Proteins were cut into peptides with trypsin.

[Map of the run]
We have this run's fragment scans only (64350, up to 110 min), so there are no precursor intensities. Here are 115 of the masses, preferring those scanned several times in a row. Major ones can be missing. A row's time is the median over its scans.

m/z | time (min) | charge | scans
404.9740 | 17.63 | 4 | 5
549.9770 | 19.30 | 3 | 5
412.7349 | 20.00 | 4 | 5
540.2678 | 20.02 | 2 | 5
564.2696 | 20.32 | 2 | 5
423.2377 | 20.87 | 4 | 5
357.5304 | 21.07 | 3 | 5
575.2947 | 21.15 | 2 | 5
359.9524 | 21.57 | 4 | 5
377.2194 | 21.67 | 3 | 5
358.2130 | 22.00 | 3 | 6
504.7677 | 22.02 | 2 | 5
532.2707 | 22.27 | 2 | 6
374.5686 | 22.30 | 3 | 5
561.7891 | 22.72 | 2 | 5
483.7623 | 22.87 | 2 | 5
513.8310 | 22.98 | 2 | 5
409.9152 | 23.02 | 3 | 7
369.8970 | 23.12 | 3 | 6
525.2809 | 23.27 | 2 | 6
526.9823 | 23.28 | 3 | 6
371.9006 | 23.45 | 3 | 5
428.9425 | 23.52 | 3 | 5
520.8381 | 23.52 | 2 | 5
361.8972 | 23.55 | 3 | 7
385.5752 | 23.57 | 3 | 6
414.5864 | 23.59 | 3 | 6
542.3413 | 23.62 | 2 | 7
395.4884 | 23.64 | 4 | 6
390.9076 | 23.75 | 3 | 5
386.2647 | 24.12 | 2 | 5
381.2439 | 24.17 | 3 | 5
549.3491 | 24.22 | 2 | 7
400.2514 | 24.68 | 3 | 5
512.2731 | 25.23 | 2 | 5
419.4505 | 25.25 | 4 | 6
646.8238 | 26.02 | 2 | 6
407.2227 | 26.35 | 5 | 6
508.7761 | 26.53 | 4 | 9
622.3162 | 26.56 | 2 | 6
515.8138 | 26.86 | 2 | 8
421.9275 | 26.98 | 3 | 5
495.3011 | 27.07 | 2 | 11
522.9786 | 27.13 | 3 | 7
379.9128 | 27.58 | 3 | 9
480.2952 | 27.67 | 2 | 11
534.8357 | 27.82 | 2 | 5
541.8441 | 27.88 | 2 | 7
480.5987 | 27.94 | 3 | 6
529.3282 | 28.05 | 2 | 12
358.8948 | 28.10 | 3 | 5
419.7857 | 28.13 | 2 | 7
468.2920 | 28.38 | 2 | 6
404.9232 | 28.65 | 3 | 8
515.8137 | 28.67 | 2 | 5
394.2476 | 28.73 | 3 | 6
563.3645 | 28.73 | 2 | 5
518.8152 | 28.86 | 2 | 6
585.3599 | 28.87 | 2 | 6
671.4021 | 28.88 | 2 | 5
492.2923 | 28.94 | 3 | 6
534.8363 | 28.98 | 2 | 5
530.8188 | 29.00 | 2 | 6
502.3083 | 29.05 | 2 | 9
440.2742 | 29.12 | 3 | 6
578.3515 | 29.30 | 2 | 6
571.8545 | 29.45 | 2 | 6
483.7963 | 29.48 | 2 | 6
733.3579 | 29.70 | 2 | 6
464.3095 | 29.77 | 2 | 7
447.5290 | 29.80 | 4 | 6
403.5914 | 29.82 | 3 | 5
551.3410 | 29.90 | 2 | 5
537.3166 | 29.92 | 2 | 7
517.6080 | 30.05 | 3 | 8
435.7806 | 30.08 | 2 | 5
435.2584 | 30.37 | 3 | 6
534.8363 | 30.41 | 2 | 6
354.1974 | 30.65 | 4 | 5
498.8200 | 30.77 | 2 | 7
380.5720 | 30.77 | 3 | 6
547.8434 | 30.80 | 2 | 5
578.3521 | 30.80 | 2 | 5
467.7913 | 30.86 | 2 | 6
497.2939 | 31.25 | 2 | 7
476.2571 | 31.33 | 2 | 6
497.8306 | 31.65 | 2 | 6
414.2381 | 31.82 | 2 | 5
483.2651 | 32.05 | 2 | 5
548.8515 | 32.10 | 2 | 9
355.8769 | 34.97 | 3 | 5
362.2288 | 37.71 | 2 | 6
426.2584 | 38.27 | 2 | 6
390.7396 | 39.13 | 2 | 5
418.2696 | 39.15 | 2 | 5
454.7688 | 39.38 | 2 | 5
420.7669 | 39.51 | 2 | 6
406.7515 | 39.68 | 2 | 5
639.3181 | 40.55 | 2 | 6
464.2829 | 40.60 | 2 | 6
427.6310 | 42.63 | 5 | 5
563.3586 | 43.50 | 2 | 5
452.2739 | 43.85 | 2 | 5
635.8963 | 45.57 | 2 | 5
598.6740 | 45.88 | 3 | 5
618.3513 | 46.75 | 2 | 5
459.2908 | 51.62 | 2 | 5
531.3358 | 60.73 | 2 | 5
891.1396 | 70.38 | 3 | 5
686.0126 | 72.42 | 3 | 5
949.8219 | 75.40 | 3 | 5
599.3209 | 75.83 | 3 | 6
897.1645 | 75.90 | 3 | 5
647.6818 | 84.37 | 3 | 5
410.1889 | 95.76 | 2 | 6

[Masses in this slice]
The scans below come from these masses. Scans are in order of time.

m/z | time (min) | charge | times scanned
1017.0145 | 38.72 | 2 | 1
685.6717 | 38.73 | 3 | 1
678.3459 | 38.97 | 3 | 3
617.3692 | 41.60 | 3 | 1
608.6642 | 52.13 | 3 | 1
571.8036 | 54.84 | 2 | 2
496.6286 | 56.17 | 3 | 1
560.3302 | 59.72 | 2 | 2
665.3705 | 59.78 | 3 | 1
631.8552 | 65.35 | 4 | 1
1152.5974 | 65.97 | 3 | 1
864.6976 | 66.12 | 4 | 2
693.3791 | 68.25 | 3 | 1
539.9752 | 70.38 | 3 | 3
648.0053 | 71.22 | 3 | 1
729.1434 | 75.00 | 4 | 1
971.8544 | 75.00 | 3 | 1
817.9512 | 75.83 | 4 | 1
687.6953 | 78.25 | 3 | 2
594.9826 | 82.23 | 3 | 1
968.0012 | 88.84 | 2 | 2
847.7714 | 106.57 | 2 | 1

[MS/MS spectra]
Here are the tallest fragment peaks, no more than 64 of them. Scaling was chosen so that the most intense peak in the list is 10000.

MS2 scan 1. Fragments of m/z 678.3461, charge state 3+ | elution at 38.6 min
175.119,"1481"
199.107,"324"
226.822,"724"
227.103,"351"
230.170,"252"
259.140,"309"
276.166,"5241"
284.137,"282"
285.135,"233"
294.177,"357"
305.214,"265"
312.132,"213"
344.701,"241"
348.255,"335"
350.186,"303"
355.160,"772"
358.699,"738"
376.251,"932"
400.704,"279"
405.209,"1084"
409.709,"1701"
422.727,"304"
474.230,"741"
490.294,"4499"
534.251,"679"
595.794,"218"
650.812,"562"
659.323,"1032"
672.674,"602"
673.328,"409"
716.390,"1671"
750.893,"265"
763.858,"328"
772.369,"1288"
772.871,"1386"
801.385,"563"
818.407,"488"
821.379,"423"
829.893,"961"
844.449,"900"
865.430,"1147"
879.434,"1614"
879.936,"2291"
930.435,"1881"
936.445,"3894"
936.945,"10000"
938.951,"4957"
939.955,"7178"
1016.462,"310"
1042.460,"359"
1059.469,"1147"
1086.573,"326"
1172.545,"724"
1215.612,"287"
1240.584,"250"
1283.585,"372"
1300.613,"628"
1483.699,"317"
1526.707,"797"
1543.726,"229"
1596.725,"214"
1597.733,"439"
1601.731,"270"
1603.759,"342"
Interpreted peaks:
175.119 → y1+
199.107 → int PE-CO
227.103 → int PE
259.140 → y2-NH3+
276.166 → y2+
305.214 → whole tag
348.255 → a1+
355.160 → int PEQ
376.251 → b1+
400.704 → y6-H2O++
405.209 → y3+
409.709 → y6++
474.230 → y7++
490.294 → b2+
534.251 → y4+
650.812 → y10-NH3++
659.323 → y10++
672.674 → parent-NH3+++
673.328 → y5-NH3+
716.390 → b4+
763.858 → y12-NH3++
772.369 → y12++
772.871 → y12++ isotope
801.385 → y6-NH3+
818.407 → y6+
844.449 → b5+
879.434 → b12++
879.936 → b12++ isotope
930.435 → y7-NH3+
1059.469 → y8-NH3+
1086.573 → b7+
1172.545 → y9-NH3+
1215.612 → b8+
1300.613 → y10-NH3+
1526.707 → y12-NH3+
1543.726 → y12+
Match: (+304.21)-ANPEQLEEQREETR
Confidence in the match: confident, 99%

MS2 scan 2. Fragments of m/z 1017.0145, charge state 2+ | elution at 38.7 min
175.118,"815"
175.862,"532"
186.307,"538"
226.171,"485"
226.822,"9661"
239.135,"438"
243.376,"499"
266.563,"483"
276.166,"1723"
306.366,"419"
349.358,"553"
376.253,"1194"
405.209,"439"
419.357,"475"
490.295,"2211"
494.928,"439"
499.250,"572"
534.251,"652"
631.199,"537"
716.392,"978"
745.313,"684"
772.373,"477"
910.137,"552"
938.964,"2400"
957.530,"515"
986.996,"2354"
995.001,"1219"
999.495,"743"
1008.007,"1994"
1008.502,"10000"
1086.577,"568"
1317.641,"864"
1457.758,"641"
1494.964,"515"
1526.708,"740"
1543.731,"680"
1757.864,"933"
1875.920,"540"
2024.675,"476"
The same neutral mass as scan 1, in a different charge state and at about the same time. The peaks in common include scan 1's b4+, b7+, y1+, y2+, y3+, y4+, y12+ and y12++.
Interpreted peaks:
175.118 → y1+
276.166 → y2+
376.253 → b1+
405.209 → y3+
490.295 → b2+
534.251 → y4+
716.392 → b4+
772.373 → y12++
957.530 → b6+
1008.007 → parent-H2O++
1008.502 → parent-NH3++
1086.577 → b7+
1317.641 → y10+
1526.708 → y12-NH3+
1543.731 → y12+
1757.864 → b12+
Match: (+304.21)-ANPEQLEEQREETR
Confidence in the match: confident, 99%

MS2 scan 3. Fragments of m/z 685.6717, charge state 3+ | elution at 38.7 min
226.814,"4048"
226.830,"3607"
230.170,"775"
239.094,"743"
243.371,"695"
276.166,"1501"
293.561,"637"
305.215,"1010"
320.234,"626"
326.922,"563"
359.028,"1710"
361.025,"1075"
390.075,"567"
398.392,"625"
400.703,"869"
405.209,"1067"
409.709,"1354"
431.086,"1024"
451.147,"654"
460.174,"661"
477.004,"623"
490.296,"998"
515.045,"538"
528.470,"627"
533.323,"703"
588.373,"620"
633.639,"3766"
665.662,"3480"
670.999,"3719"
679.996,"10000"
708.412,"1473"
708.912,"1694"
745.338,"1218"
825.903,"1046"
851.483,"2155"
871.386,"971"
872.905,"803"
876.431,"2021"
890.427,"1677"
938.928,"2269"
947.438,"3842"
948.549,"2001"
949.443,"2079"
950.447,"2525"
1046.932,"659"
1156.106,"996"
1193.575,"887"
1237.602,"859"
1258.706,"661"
Interpreted peaks:
276.166 → y2+
305.215 → whole tag
400.703 → y6-H2O++
405.209 → y3+
409.709 → y6++
490.296 → b2+
679.996 → parent-NH3+++
825.903 → b11++
890.427 → b12++
1237.602 → b8+
Match: (+304.21)-ANPEQLEEQREETR and a sodium ion in place of a proton (+21.982 Da), position not fixed by the fragments
Confidence in the match: unlikely, 35%

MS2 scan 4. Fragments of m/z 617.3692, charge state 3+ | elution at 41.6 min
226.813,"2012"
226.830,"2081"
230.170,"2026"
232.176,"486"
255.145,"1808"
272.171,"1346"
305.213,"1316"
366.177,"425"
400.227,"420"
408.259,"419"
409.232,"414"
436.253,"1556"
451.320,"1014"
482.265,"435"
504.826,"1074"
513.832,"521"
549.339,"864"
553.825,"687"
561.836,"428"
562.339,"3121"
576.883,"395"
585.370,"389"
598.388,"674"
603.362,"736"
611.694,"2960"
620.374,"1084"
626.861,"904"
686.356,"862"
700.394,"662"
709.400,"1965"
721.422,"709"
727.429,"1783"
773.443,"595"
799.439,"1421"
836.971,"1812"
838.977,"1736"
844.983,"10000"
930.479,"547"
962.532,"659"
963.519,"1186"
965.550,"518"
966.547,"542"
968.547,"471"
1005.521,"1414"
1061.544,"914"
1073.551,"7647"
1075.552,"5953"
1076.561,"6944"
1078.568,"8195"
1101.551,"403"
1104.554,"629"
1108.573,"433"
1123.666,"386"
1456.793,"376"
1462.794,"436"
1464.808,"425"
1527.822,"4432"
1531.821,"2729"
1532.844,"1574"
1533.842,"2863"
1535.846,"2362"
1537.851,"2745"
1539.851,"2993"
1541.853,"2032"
Interpreted peaks:
305.213 → whole tag
451.320 → y1+
504.826 → b3++
553.825 → b4-NH3++
562.339 → b4++
598.388 → y2+
611.694 → parent-NH3+++
626.861 → b5++
700.394 → b6++
727.429 → y3+
1123.666 → b4+
Match: (+304.21)-K(+304.21)RDDEFK(+304.21)
Confidence in the match: probable, 90%

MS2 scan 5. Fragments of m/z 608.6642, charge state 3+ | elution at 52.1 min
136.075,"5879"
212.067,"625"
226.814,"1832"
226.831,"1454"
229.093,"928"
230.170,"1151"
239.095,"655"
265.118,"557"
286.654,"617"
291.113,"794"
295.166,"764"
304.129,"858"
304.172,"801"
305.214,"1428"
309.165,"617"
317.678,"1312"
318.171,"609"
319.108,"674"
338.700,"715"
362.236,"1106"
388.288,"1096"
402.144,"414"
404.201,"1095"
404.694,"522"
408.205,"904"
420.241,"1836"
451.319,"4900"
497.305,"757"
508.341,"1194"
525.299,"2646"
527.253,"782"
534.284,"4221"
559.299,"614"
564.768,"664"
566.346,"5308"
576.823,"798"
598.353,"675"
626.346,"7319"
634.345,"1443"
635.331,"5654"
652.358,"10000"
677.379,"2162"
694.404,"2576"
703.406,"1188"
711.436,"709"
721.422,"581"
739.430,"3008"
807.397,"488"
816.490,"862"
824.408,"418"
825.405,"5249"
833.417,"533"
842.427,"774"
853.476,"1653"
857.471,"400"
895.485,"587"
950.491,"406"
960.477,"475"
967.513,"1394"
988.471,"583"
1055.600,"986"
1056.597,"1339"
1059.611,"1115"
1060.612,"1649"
Interpreted peaks:
136.075 → imm. Y
229.093 → int NN
265.118 → int YT
305.214 → whole tag
338.700 → y3-H2O++
362.236 → b1+
451.319 → y1+
497.305 → a2+
525.299 → b2+
566.346 → y2+
598.353 → a3+
626.346 → b3+
677.379 → y3-NH3+
694.404 → y3+
711.436 → a4+
721.422 → b4-H2O+
739.430 → b4+
853.476 → b5+
857.471 → y4+
950.491 → b6-NH3+
967.513 → b6+
Match: (+304.21)-GYTINNYQDK(+304.21)
Confidence in the match: confident, 99%

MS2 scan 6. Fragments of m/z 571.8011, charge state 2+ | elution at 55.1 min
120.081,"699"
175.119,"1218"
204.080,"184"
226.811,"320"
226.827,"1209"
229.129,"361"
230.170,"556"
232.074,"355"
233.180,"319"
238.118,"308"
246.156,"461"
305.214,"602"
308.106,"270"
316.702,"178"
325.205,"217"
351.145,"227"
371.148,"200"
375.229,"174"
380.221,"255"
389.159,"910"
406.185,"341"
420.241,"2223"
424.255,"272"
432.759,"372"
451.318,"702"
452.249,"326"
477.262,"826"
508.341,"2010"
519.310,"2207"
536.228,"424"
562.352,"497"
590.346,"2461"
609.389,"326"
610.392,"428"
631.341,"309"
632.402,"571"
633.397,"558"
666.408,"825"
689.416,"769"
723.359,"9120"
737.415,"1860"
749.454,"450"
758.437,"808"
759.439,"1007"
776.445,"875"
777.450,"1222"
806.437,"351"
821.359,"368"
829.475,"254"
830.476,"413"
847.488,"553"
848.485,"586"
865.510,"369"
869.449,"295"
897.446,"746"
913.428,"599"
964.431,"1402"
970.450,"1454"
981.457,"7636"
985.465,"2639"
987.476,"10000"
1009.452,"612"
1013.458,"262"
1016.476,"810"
Interpreted peaks:
120.081 → imm. F
175.119 → y1+
229.129 → y2-NH3+
246.156 → y2+
305.214 → whole tag
389.159 → y3-NH3+
406.185 → y3+
420.241 → b1+
477.262 → b2+
536.228 → y4-NH3+
562.352 → a3+
590.346 → b3+
723.359 → y6+
737.415 → b4+
869.449 → a5+
897.446 → b5+
Match: (+304.21)-DGLFC(+57.02)AR
Confidence in the match: confident, 99%
Probable co-eluting peptide: (+304.21)-DVLGSAPTGTGK(+304.21), 3+, precursor 571.00. Ions: y1+ 451.318, y2+ 508.341, b2+ 519.310, y3+ 609.389, y4+ 666.408, b4+ 689.416, b5+ 776.445, b6+ 847.488

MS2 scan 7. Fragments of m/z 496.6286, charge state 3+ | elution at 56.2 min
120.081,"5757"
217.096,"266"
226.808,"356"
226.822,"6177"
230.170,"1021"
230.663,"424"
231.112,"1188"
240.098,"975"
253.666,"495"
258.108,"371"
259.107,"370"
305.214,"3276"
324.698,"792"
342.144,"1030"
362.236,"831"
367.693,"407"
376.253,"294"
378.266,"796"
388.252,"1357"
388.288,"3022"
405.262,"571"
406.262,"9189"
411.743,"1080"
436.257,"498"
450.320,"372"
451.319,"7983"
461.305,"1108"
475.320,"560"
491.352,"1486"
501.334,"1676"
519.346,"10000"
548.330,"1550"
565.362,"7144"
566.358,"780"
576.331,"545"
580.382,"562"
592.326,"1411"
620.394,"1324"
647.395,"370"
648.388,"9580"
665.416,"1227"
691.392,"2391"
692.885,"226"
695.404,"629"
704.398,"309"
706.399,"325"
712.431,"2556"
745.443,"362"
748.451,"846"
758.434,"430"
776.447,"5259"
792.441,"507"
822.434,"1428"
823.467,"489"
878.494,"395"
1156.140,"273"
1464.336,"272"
Interpreted peaks:
120.081 → imm. F
240.098 → int EQ-H2O
258.108 → int EQ
305.214 → whole tag
378.266 → a1+
406.262 → b1+
451.319 → y1+
491.352 → a2+
501.334 → b2-H2O+
519.346 → b2+
548.330 → y2-NH3+
565.362 → y2+
620.394 → a3+
648.388 → b3+
695.404 → y3-NH3+
712.431 → y3+
748.451 → a4+
758.434 → b4-H2O+
776.447 → b4+
823.467 → y4-NH3+
Match: (+304.21)-TIEQFNK(+304.21)
Confidence in the match: confident, 99%

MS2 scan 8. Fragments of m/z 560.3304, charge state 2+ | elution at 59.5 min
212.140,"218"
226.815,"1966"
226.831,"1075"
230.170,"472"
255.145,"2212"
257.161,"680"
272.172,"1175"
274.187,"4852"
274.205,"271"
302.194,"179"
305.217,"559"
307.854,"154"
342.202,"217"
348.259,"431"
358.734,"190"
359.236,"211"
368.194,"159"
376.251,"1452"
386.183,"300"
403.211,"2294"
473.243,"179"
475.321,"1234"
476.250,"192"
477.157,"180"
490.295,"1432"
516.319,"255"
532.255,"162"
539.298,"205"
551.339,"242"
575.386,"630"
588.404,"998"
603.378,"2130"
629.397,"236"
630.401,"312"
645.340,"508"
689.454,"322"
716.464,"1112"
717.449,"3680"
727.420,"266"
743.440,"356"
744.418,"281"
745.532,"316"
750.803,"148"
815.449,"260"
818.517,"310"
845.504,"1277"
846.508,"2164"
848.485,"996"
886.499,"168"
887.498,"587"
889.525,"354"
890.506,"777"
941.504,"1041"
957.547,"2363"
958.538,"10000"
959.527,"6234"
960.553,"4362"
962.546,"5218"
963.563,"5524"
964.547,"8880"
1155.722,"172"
Interpreted peaks:
255.145 → y2-NH3+
272.172 → y2+
305.217 → whole tag
348.259 → a1+
376.251 → b1+
386.183 → y3-NH3+
403.211 → y3+
475.321 → b2+
532.255 → y4+
588.404 → b3+
645.340 → y5+
689.454 → a4+
717.449 → b4+
848.485 → b5+
Match: (+304.21)-AVLEMPR
Confidence in the match: confident, 99%
Probable co-eluting peptide: (+304.21)-ANILEVR, 2+, precursor 559.85. Ions: y2+ 274.187, b2+ 490.295, b3+ 603.378, y5+ 629.397, b4+ 716.464, y6+ 743.440, b5+ 845.504

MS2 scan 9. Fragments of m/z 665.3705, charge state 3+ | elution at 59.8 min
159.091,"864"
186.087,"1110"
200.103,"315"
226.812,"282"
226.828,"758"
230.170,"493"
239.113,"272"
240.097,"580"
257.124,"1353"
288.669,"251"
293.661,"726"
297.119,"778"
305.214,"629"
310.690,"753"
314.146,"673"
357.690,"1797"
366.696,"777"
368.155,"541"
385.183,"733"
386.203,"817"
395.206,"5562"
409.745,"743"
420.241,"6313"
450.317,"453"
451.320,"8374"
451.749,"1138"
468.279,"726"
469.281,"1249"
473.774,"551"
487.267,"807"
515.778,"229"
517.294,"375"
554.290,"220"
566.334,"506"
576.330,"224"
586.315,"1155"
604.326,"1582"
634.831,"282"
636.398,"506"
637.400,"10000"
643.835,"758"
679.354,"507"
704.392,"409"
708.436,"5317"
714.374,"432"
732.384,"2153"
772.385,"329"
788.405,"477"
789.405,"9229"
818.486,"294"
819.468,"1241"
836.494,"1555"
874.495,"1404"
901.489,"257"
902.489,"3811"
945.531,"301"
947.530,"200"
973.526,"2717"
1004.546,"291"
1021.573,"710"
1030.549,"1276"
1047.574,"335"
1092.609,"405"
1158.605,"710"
Interpreted peaks:
159.091 → imm. W
186.087 → int QG
200.103 → int QA
257.124 → int QQ
305.214 → whole tag
310.690 → y2-NH3++
314.146 → int GQQ
385.183 → int AGQQ
386.203 → int SQGL
420.241 → b1+
451.320 → y1+
517.294 → b2+
554.290 → int PSQGLA
576.330 → a3+
586.315 → b3-H2O+
604.326 → b3+
637.400 → y2+
704.392 → a4+
708.436 → y3+
714.374 → b4-H2O+
732.384 → b4+
772.385 → b5-NH3+
789.405 → b5+
818.486 → y4-H2O+
819.468 → y4-NH3+
836.494 → y4+
874.495 → a6+
902.489 → b6+
945.531 → a7+
947.530 → y5-NH3+
973.526 → b7+
1004.546 → y6-NH3+
1021.573 → y6+
1030.549 → b8+
1092.609 → y7+
1158.605 → b9+
Match: (+304.21)-DPSQGLAGQQAWK(+304.21)
Confidence in the match: confident, 99%

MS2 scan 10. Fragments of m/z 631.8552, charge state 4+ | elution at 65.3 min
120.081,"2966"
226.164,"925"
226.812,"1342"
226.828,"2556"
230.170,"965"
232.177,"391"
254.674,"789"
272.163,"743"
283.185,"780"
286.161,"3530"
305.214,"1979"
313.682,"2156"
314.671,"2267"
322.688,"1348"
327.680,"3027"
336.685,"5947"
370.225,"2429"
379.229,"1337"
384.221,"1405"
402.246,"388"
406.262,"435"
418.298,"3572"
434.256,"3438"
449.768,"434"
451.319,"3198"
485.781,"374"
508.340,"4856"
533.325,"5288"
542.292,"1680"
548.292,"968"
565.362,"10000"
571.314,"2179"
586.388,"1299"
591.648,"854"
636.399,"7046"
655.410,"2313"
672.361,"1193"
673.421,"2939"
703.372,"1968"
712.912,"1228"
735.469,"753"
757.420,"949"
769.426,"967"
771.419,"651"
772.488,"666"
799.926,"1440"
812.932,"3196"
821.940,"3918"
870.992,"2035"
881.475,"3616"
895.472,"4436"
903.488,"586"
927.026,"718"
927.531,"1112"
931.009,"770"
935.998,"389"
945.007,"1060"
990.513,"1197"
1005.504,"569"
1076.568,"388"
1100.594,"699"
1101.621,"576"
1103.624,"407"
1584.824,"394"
Interpreted peaks:
120.081 → imm. F
226.164 → y1++
254.674 → y2++
283.185 → y3++
286.161 → b2++
305.214 → whole tag
327.680 → b3-H2O++
336.685 → b3++
384.221 → b4-H2O++
406.262 → a1+
434.256 → b1+
449.768 → b5++
451.319 → y1+
508.340 → y2+
548.292 → b12+++
565.362 → y3+
571.314 → b2+
636.399 → y4+
672.361 → b3+
712.912 → y11++
735.469 → y5+
771.419 → b11++
812.932 → b12-H2O++
821.940 → b12++
895.472 → b13++
927.026 → y15++
927.531 → y15++ isotope
935.998 → b14-H2O++
945.007 → b14++
1100.594 → b7+
Match: (+304.21)-EHTILSDDRGITFVAGGK(+304.21)
Confidence in the match: confident, 99%

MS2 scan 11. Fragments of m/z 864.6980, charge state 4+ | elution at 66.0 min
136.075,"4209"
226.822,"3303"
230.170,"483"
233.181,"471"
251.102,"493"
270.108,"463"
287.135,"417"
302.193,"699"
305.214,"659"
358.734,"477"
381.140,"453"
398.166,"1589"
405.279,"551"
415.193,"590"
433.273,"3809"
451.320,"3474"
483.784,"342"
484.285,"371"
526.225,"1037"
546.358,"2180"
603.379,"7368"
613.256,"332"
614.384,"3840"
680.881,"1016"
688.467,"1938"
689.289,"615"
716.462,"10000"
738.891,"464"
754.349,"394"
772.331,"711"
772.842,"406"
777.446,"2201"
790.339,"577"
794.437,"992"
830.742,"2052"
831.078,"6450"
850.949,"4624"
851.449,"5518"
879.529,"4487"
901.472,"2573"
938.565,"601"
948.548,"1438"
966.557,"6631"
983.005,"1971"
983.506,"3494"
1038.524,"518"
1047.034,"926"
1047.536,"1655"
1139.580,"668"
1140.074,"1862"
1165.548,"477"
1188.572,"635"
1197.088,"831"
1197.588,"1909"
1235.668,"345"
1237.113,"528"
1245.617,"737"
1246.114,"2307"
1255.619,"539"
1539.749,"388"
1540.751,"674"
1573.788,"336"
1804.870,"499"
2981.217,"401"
Interpreted peaks:
136.075 → imm. Y
251.102 → int YS
270.108 → int PN(+0.98)G
305.214 → whole tag
398.166 → int PN(+0.98)GQ
405.279 → a1+
433.273 → b1+
451.320 → y1+
526.225 → int PN(+0.98)GQQ
546.358 → b2+
603.379 → b3+
614.384 → y2+
680.881 → y8++
688.467 → a4+
689.289 → int PN(+0.98)GQQY
716.462 → b4+
754.349 → int PQDREQ
777.446 → y3+
830.742 → y18+++
850.949 → y11++
851.449 → y11++ isotope
879.529 → b5+
901.472 → y12++
938.565 → a6+
948.548 → b6-H2O+
966.557 → b6+
983.005 → y13++
983.506 → y13++ isotope
1038.524 → y14-NH3++
1047.034 → y14++
1047.536 → y14++ isotope
1139.580 → y16++
1188.572 → y17-NH3++
1197.088 → y17++
1197.588 → y17++ isotope
1235.668 → b9+
1237.113 → y18-NH3++
1245.617 → y18++
1246.114 → b19-H2O++
Match: (+304.21)-QIGIYSPN(+0.98)GQQYTPQDREQVAYYK(+304.21)
Confidence in the match: probable, 95%

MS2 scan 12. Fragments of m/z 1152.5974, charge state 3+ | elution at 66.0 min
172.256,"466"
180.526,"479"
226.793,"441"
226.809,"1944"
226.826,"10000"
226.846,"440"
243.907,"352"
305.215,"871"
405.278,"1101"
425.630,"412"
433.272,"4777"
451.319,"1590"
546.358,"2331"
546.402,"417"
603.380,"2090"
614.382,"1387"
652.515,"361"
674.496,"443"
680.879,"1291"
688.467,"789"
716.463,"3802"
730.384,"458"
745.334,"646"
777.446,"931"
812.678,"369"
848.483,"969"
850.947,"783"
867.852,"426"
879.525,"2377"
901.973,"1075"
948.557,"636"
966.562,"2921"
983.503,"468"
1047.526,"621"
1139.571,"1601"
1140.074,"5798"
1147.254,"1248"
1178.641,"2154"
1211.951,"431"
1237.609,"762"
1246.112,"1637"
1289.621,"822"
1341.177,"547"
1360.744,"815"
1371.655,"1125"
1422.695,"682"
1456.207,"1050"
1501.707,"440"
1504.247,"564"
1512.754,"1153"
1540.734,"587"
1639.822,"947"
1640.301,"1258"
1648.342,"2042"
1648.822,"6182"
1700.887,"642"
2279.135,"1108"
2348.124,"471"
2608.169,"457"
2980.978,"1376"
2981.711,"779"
The same neutral mass as scan 11, in a different charge state and at about the same time. Shared peaks include that scan's b5+, b6+, y1+, y2+, y3+, y8++, y11++ and y16++.
Interpreted peaks:
305.215 → whole tag
405.278 → a1+
433.272 → b1+
451.319 → y1+
546.358 → b2+
603.380 → b3+
614.382 → y2+
680.879 → y8++
688.467 → a4+
716.463 → b4+
777.446 → y3+
848.483 → y4+
850.947 → y11++
879.525 → b5+
966.562 → b6+
1139.571 → y16++
1178.641 → b8+
1246.112 → b19-H2O++
1360.744 → y8+
1700.887 → y11+
Match: (+304.21)-QIGIYSPN(+0.98)GQQYTPQDREQVAYYK(+304.21)
Confidence in the match: confident, 98%

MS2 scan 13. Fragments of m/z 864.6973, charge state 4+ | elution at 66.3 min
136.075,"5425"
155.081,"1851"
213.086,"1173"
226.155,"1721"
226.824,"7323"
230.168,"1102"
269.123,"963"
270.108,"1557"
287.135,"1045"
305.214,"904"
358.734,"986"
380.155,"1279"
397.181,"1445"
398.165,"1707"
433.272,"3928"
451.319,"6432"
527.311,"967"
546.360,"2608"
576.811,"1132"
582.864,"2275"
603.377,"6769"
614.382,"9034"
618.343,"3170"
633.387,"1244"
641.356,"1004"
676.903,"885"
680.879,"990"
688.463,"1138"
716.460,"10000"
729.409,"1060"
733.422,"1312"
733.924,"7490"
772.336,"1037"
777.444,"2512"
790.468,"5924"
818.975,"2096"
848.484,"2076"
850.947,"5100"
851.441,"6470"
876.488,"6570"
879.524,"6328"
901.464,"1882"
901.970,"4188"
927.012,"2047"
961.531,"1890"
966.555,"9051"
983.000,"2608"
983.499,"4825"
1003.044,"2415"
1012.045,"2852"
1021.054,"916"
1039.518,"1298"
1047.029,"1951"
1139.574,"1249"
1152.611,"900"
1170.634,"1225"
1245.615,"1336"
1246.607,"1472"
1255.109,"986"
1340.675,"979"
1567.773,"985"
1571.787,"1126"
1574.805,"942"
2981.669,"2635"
Same precursor as scan 11 and at about the same time. Shared peaks include scan 11's y3+, y8++, y11++, y12++, y13++, y14++, y16++ and y18++.
Interpreted peaks:
136.075 → imm. Y
213.086 → int PN(+0.98)
270.108 → int PN(+0.98)G
305.214 → whole tag
398.165 → int PN(+0.98)GQ
433.272 → b1+
451.319 → y1+
546.360 → b2+
603.377 → b3+
614.382 → y2+
680.879 → y8++
688.463 → a4+
716.460 → b4+
777.444 → y3+
848.484 → y4+
850.947 → y11++
851.441 → y11++ isotope
879.524 → b5+
901.464 → y12++
966.555 → b6+
983.000 → y13++
983.499 → y13++ isotope
1047.029 → y14++
1139.574 → y16++
1245.615 → y18++
1246.607 → b19-NH3++
1255.109 → b19++
Match: (+304.21)-QIGIYSPN(+0.98)GQQYTPQDREQVAYYK(+304.21)
Confidence in the match: probable, 90%

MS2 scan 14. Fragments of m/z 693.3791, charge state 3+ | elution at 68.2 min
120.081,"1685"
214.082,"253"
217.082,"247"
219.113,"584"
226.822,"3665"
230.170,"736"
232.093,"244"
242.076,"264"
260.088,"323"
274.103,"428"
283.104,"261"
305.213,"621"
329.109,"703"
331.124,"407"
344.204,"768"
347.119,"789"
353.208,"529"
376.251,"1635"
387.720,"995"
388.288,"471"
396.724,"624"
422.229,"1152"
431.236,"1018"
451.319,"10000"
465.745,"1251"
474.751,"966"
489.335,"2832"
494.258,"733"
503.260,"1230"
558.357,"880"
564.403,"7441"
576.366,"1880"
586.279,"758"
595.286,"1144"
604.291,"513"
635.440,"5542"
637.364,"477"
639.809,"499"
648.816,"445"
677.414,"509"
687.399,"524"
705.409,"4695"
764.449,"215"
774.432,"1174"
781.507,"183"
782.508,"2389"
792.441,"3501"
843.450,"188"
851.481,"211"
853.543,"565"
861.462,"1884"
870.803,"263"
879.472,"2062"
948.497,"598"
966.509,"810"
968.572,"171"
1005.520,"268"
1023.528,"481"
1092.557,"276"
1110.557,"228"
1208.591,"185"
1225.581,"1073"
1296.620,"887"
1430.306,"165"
Interpreted peaks:
120.081 → imm. F
214.082 → int SSG-H2O
217.082 → int SE
219.113 → int AF
232.093 → int SSG
242.076 → int GSD-H2O
260.088 → int GSD
274.103 → int SDA
305.213 → whole tag
331.124 → int GSDA
347.119 → int SGSD
376.251 → b1+
451.319 → y1+
489.335 → b2+
558.357 → b3-H2O+
564.403 → y2+
576.366 → b3+
635.440 → y3+
677.414 → a4+
687.399 → b4-H2O+
705.409 → b4+
764.449 → a5+
774.432 → b5-H2O+
782.508 → y4+
792.441 → b5+
851.481 → a6+
853.543 → y5+
861.462 → b6-H2O+
879.472 → b6+
948.497 → b7-H2O+
966.509 → b7+
968.572 → y6+
1005.520 → b8-H2O+
1023.528 → b8+
1092.557 → b9-H2O+
1110.557 → b9+
1225.581 → b10+
1296.620 → b11+
Match: (+304.21)-ALSESSSGSDAFALK(+304.21)
Confidence in the match: confident, 99%

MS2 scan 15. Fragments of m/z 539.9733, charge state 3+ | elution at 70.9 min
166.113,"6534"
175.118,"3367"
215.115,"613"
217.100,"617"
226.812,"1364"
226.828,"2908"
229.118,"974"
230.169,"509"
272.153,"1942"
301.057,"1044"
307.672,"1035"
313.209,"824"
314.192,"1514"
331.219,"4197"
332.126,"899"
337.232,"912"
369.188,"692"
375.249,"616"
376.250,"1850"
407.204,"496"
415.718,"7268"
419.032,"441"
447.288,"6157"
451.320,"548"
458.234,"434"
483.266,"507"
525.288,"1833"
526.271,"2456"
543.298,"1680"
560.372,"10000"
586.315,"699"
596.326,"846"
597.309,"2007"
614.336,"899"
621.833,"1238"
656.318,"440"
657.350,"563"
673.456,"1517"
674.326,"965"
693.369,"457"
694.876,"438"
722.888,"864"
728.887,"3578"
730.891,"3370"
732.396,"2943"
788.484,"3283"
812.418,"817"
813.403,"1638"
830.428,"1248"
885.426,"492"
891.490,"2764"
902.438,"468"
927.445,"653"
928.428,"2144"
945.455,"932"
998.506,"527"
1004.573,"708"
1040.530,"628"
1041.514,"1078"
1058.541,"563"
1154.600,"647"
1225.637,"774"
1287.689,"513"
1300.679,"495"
Interpreted peaks:
166.113 → y2++
175.118 → y1+
215.115 → y3-NH3++
217.100 → int CL
229.118 → int ID
272.153 → y4++
307.672 → y5++
313.209 → y2-H2O+
314.192 → y2-NH3+
331.219 → y2+
332.126 → int IDC
369.188 → int PDR
376.250 → b1+
407.204 → y7-NH3++
415.718 → y7++
447.288 → b2+
525.288 → y4-H2O+
526.271 → y4-NH3+
543.298 → y4+
560.372 → b3+
586.315 → y10++
596.326 → y5-H2O+
597.309 → y5-NH3+
614.336 → y5+
621.833 → y11++
673.456 → b4+
788.484 → b5+
812.418 → y7-H2O+
813.403 → y7-NH3+
830.428 → y7+
891.490 → b6+
927.445 → y8-H2O+
928.428 → y8-NH3+
945.455 → y8+
1004.573 → b7+
1040.530 → y9-H2O+
1041.514 → y9-NH3+
1058.541 → y9+
1154.600 → y10-NH3+
1225.637 → y11-NH3+
1287.689 → b10+
Match: (+304.21)-AALIDCLAPDRR
Confidence in the match: confident, 99%

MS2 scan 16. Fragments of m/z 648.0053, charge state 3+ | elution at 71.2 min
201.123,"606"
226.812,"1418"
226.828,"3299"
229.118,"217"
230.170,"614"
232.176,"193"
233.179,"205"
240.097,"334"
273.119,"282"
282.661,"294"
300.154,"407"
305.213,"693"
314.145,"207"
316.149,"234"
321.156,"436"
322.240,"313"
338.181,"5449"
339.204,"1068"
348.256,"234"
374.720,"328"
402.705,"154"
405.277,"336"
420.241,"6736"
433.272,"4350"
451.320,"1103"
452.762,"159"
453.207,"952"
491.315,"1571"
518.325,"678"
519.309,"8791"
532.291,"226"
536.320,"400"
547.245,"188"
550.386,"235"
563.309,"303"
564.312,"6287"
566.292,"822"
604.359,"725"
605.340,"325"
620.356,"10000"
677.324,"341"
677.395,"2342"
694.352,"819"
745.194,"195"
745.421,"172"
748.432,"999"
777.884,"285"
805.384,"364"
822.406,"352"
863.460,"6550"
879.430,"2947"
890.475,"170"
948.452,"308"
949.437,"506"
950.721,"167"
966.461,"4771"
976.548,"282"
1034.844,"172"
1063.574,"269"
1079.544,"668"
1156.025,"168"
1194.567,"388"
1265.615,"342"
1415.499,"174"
Interpreted peaks:
201.123 → int IS
229.118 → int DI
273.119 → int SGQ
300.154 → int LAD
305.213 → whole tag
314.145 → int GQQ
316.149 → int DIS
321.156 → y2-NH3+
338.181 → y2+
402.705 → y6-H2O++
405.277 → a1+
433.272 → b1+
453.207 → y3+
536.320 → a2+
564.312 → b2+
566.292 → y4+
677.324 → y5-NH3+
677.395 → b3+
694.352 → y5+
748.432 → b4+
805.384 → y6-NH3+
822.406 → y6+
863.460 → b5+
879.430 → y7+
948.452 → y8-H2O+
949.437 → y8-NH3+
966.461 → y8+
976.548 → b6+
1063.574 → b7+
1079.544 → y9+
1194.567 → y10+
1265.615 → y11+
Match: (+304.21)-QMLADISGQQLDYR
Confidence in the match: confident, 99%

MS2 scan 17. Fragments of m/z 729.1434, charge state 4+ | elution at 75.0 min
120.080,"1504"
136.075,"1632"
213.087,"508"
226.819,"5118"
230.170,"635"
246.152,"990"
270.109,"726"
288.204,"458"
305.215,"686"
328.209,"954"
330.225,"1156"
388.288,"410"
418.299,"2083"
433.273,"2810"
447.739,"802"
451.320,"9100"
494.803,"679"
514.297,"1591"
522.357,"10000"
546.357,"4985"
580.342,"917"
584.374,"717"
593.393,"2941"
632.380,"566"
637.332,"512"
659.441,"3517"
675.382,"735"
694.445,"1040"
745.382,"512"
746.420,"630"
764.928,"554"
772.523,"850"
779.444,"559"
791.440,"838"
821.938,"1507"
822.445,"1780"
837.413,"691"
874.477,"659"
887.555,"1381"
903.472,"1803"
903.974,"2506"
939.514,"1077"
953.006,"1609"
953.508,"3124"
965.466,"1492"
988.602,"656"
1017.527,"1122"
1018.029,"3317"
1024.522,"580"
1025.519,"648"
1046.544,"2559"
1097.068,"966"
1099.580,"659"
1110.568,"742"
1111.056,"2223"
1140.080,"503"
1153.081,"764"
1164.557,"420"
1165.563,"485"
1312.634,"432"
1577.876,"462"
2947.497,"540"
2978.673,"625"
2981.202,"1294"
Interpreted peaks:
136.075 → imm. Y
305.215 → whole tag
433.273 → b1+
451.320 → y1+
522.357 → y2+
546.357 → b2+
593.393 → y3+
659.441 → b3+
694.445 → y4+
772.523 → b4+
821.938 → b11++
822.445 → b11++ isotope
887.555 → b5+
903.472 → b12++
903.974 → b12++ isotope
953.006 → b13++
953.508 → b13++ isotope
988.602 → b6+
1017.527 → b14++
1110.568 → b16++
Match: (+304.21)-QILLDTYYGRDYVEGETAAK(+304.21)
Confidence in the match: confident, 99%

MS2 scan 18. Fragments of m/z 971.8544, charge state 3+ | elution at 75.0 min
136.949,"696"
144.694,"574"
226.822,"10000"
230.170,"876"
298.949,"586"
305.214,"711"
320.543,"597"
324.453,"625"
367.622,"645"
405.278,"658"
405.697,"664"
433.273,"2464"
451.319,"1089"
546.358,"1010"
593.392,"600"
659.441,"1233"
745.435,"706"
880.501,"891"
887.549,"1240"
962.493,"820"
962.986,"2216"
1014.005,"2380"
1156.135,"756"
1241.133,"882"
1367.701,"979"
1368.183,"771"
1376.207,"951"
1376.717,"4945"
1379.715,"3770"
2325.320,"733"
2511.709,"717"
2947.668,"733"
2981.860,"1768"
Same neutral mass as scan 17, at another charge and at about the same time. Shared peaks include scan 17's b1+, b2+, b3+, b5+, y1+ and y3+.
Interpreted peaks:
305.214 → whole tag
405.278 → a1+
433.273 → b1+
451.319 → y1+
546.358 → b2+
593.392 → y3+
659.441 → b3+
880.501 → y6+
887.549 → b5+
1014.005 → y15++
1241.133 → y19++
Match: (+304.21)-QILLDTYYGRDYVEGETAAK(+304.21)
Confidence in the match: probable, 90%

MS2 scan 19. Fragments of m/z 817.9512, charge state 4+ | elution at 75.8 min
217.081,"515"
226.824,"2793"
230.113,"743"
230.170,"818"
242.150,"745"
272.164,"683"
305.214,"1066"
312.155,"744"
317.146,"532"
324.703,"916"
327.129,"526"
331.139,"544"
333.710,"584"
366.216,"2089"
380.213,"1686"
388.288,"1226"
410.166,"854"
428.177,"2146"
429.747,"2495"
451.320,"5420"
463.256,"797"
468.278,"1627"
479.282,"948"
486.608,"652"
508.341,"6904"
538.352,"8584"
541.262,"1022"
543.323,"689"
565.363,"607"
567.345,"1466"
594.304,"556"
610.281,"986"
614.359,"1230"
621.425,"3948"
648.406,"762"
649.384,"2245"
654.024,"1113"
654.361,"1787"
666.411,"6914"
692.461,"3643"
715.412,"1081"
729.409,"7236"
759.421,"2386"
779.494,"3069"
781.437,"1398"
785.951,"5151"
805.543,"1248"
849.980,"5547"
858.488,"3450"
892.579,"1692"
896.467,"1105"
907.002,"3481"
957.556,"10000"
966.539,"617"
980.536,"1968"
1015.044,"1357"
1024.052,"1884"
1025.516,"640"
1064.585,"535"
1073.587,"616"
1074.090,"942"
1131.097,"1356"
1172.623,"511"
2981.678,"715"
Interpreted peaks:
217.081 → int DT
230.113 → int TQ
242.150 → int LQ
305.214 → whole tag
324.703 → y3-H2O++
333.710 → y3++
451.320 → y1+
468.278 → b1+
538.352 → y2+
567.345 → b2+
648.406 → b3-H2O+
649.384 → y3-NH3+
666.411 → b3+
729.409 → b7++
779.494 → y4+
781.437 → b4+
785.951 → b8++
849.980 → b9++
896.467 → b5+
907.002 → b10++
980.536 → b11++
1015.044 → b12-H2O++
1024.052 → b12++
1025.516 → b6+
1064.585 → b13-H2O++
1073.587 → b13++
1074.090 → b13++ isotope
1131.097 → b14++
1172.623 → b15-H2O++
Match: (+304.21)-YVVDDEK(+304.21)LQNFSVDTQLQSK(+304.21)
Confidence in the match: confident, 99%

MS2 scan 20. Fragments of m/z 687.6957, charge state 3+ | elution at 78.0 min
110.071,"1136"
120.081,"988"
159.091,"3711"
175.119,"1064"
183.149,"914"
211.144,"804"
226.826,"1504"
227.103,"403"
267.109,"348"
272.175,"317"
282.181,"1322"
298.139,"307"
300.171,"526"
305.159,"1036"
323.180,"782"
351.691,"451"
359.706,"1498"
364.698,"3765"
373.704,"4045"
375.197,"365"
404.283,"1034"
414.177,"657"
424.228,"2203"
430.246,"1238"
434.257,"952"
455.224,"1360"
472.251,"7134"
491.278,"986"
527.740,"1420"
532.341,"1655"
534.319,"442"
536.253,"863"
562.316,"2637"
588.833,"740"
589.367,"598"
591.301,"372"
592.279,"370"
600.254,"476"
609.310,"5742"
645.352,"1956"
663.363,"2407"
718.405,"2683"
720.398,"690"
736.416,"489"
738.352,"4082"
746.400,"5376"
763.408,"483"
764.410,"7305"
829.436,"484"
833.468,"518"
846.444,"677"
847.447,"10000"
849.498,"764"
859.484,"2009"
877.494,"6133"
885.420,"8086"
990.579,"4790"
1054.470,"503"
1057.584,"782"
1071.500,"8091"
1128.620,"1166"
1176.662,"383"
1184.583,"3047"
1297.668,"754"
Interpreted peaks:
110.071 → imm. H
120.081 → imm. F
159.091 → imm. W
175.119 → y1+
267.109 → int EH
272.175 → int LW-CO
298.139 → int PAE
300.171 → int LW
305.159 → y5++
375.197 → y3+
414.177 → int FEH
434.257 → b1+
455.224 → y4-NH3+
472.251 → y4+
491.278 → b2+
527.740 → y8-NH3++
534.319 → a3+
536.253 → y8++
562.316 → b3+
591.301 → y5-H2O+
592.279 → y5-NH3+
600.254 → int WFEH
609.310 → y5+
645.352 → b4-H2O+
663.363 → b4+
736.416 → a5+
738.352 → y6+
746.400 → b5-H2O+
764.410 → b5+
849.498 → a6+
859.484 → b6-H2O+
877.494 → b6+
885.420 → y7+
990.579 → b7+
1054.470 → y8-NH3+
1071.500 → y8+
1176.662 → b8+
1184.583 → y9+
1297.668 → y10+
Match: (+304.21)-EGATTLLWFEHPAER
Confidence in the match: confident, 99%

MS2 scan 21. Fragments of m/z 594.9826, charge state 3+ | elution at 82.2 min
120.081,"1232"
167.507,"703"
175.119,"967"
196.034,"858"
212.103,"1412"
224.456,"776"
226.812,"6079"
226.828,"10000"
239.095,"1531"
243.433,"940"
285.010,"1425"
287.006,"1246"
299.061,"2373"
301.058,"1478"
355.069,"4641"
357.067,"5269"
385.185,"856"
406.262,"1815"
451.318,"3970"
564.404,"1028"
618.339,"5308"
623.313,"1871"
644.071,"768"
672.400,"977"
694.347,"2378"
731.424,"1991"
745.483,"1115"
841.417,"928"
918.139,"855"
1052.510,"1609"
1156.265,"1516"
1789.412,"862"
Interpreted peaks:
120.081 → imm. F
175.119 → y1+
406.262 → b1+
618.339 → b3+
623.313 → y5+
694.347 → y6+
731.424 → b4+
841.417 → y7+
1052.510 → y9+
Match: (+304.21)-TPDLPNFAETFAR
Confidence in the match: confident, 99%

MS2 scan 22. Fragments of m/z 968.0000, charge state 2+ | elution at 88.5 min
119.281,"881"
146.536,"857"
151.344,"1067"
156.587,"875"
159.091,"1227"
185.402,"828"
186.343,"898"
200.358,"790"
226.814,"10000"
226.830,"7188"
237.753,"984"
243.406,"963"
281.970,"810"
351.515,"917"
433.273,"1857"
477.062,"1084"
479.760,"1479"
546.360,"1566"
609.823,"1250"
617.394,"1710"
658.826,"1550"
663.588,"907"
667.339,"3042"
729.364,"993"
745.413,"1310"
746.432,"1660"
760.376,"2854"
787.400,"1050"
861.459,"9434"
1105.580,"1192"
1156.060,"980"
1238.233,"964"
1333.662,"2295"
Interpreted peaks: nothing assigned
Match: no peptide assigned

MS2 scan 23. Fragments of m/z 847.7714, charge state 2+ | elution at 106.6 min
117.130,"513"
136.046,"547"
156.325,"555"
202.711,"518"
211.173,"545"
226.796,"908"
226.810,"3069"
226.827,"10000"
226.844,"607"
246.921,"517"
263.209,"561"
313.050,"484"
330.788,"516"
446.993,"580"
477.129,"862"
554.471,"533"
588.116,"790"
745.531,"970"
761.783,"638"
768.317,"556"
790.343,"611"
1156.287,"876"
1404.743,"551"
Interpreted peaks: nothing assigned
Match: unidentified

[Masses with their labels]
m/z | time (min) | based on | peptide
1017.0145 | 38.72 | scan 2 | (+304.21)-ANPEQLEEQREETR
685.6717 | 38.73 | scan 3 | (+304.21)-ANPEQLEEQREETR with a sodium ion in place of a proton (+21.982 Da); the site is not settled (only a guess)
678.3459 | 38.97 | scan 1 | (+304.21)-ANPEQLEEQREETR
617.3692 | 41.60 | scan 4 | (+304.21)-K(+304.21)RDDEFK(+304.21)
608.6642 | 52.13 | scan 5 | (+304.21)-GYTINNYQDK(+304.21)
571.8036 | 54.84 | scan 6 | (+304.21)-DGLFC(+57.02)AR
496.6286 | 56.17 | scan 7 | (+304.21)-TIEQFNK(+304.21)
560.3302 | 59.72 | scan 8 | (+304.21)-AVLEMPR
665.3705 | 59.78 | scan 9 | (+304.21)-DPSQGLAGQQAWK(+304.21)
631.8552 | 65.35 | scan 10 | (+304.21)-EHTILSDDRGITFVAGGK(+304.21)
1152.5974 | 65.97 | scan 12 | (+304.21)-QIGIYSPN(+0.98)GQQYTPQDREQVAYYK(+304.21)
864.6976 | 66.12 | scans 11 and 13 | (+304.21)-QIGIYSPN(+0.98)GQQYTPQDREQVAYYK(+304.21)
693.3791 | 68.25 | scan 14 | (+304.21)-ALSESSSGSDAFALK(+304.21)
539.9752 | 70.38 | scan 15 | (+304.21)-AALIDCLAPDRR
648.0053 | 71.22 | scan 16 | (+304.21)-QMLADISGQQLDYR
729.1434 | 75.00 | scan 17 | (+304.21)-QILLDTYYGRDYVEGETAAK(+304.21)
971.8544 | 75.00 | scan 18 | (+304.21)-QILLDTYYGRDYVEGETAAK(+304.21)
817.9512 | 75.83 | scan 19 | (+304.21)-YVVDDEK(+304.21)LQNFSVDTQLQSK(+304.21)
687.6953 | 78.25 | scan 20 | (+304.21)-EGATTLLWFEHPAER
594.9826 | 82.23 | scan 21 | (+304.21)-TPDLPNFAETFAR
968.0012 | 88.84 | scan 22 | unknown
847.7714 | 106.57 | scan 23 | unknown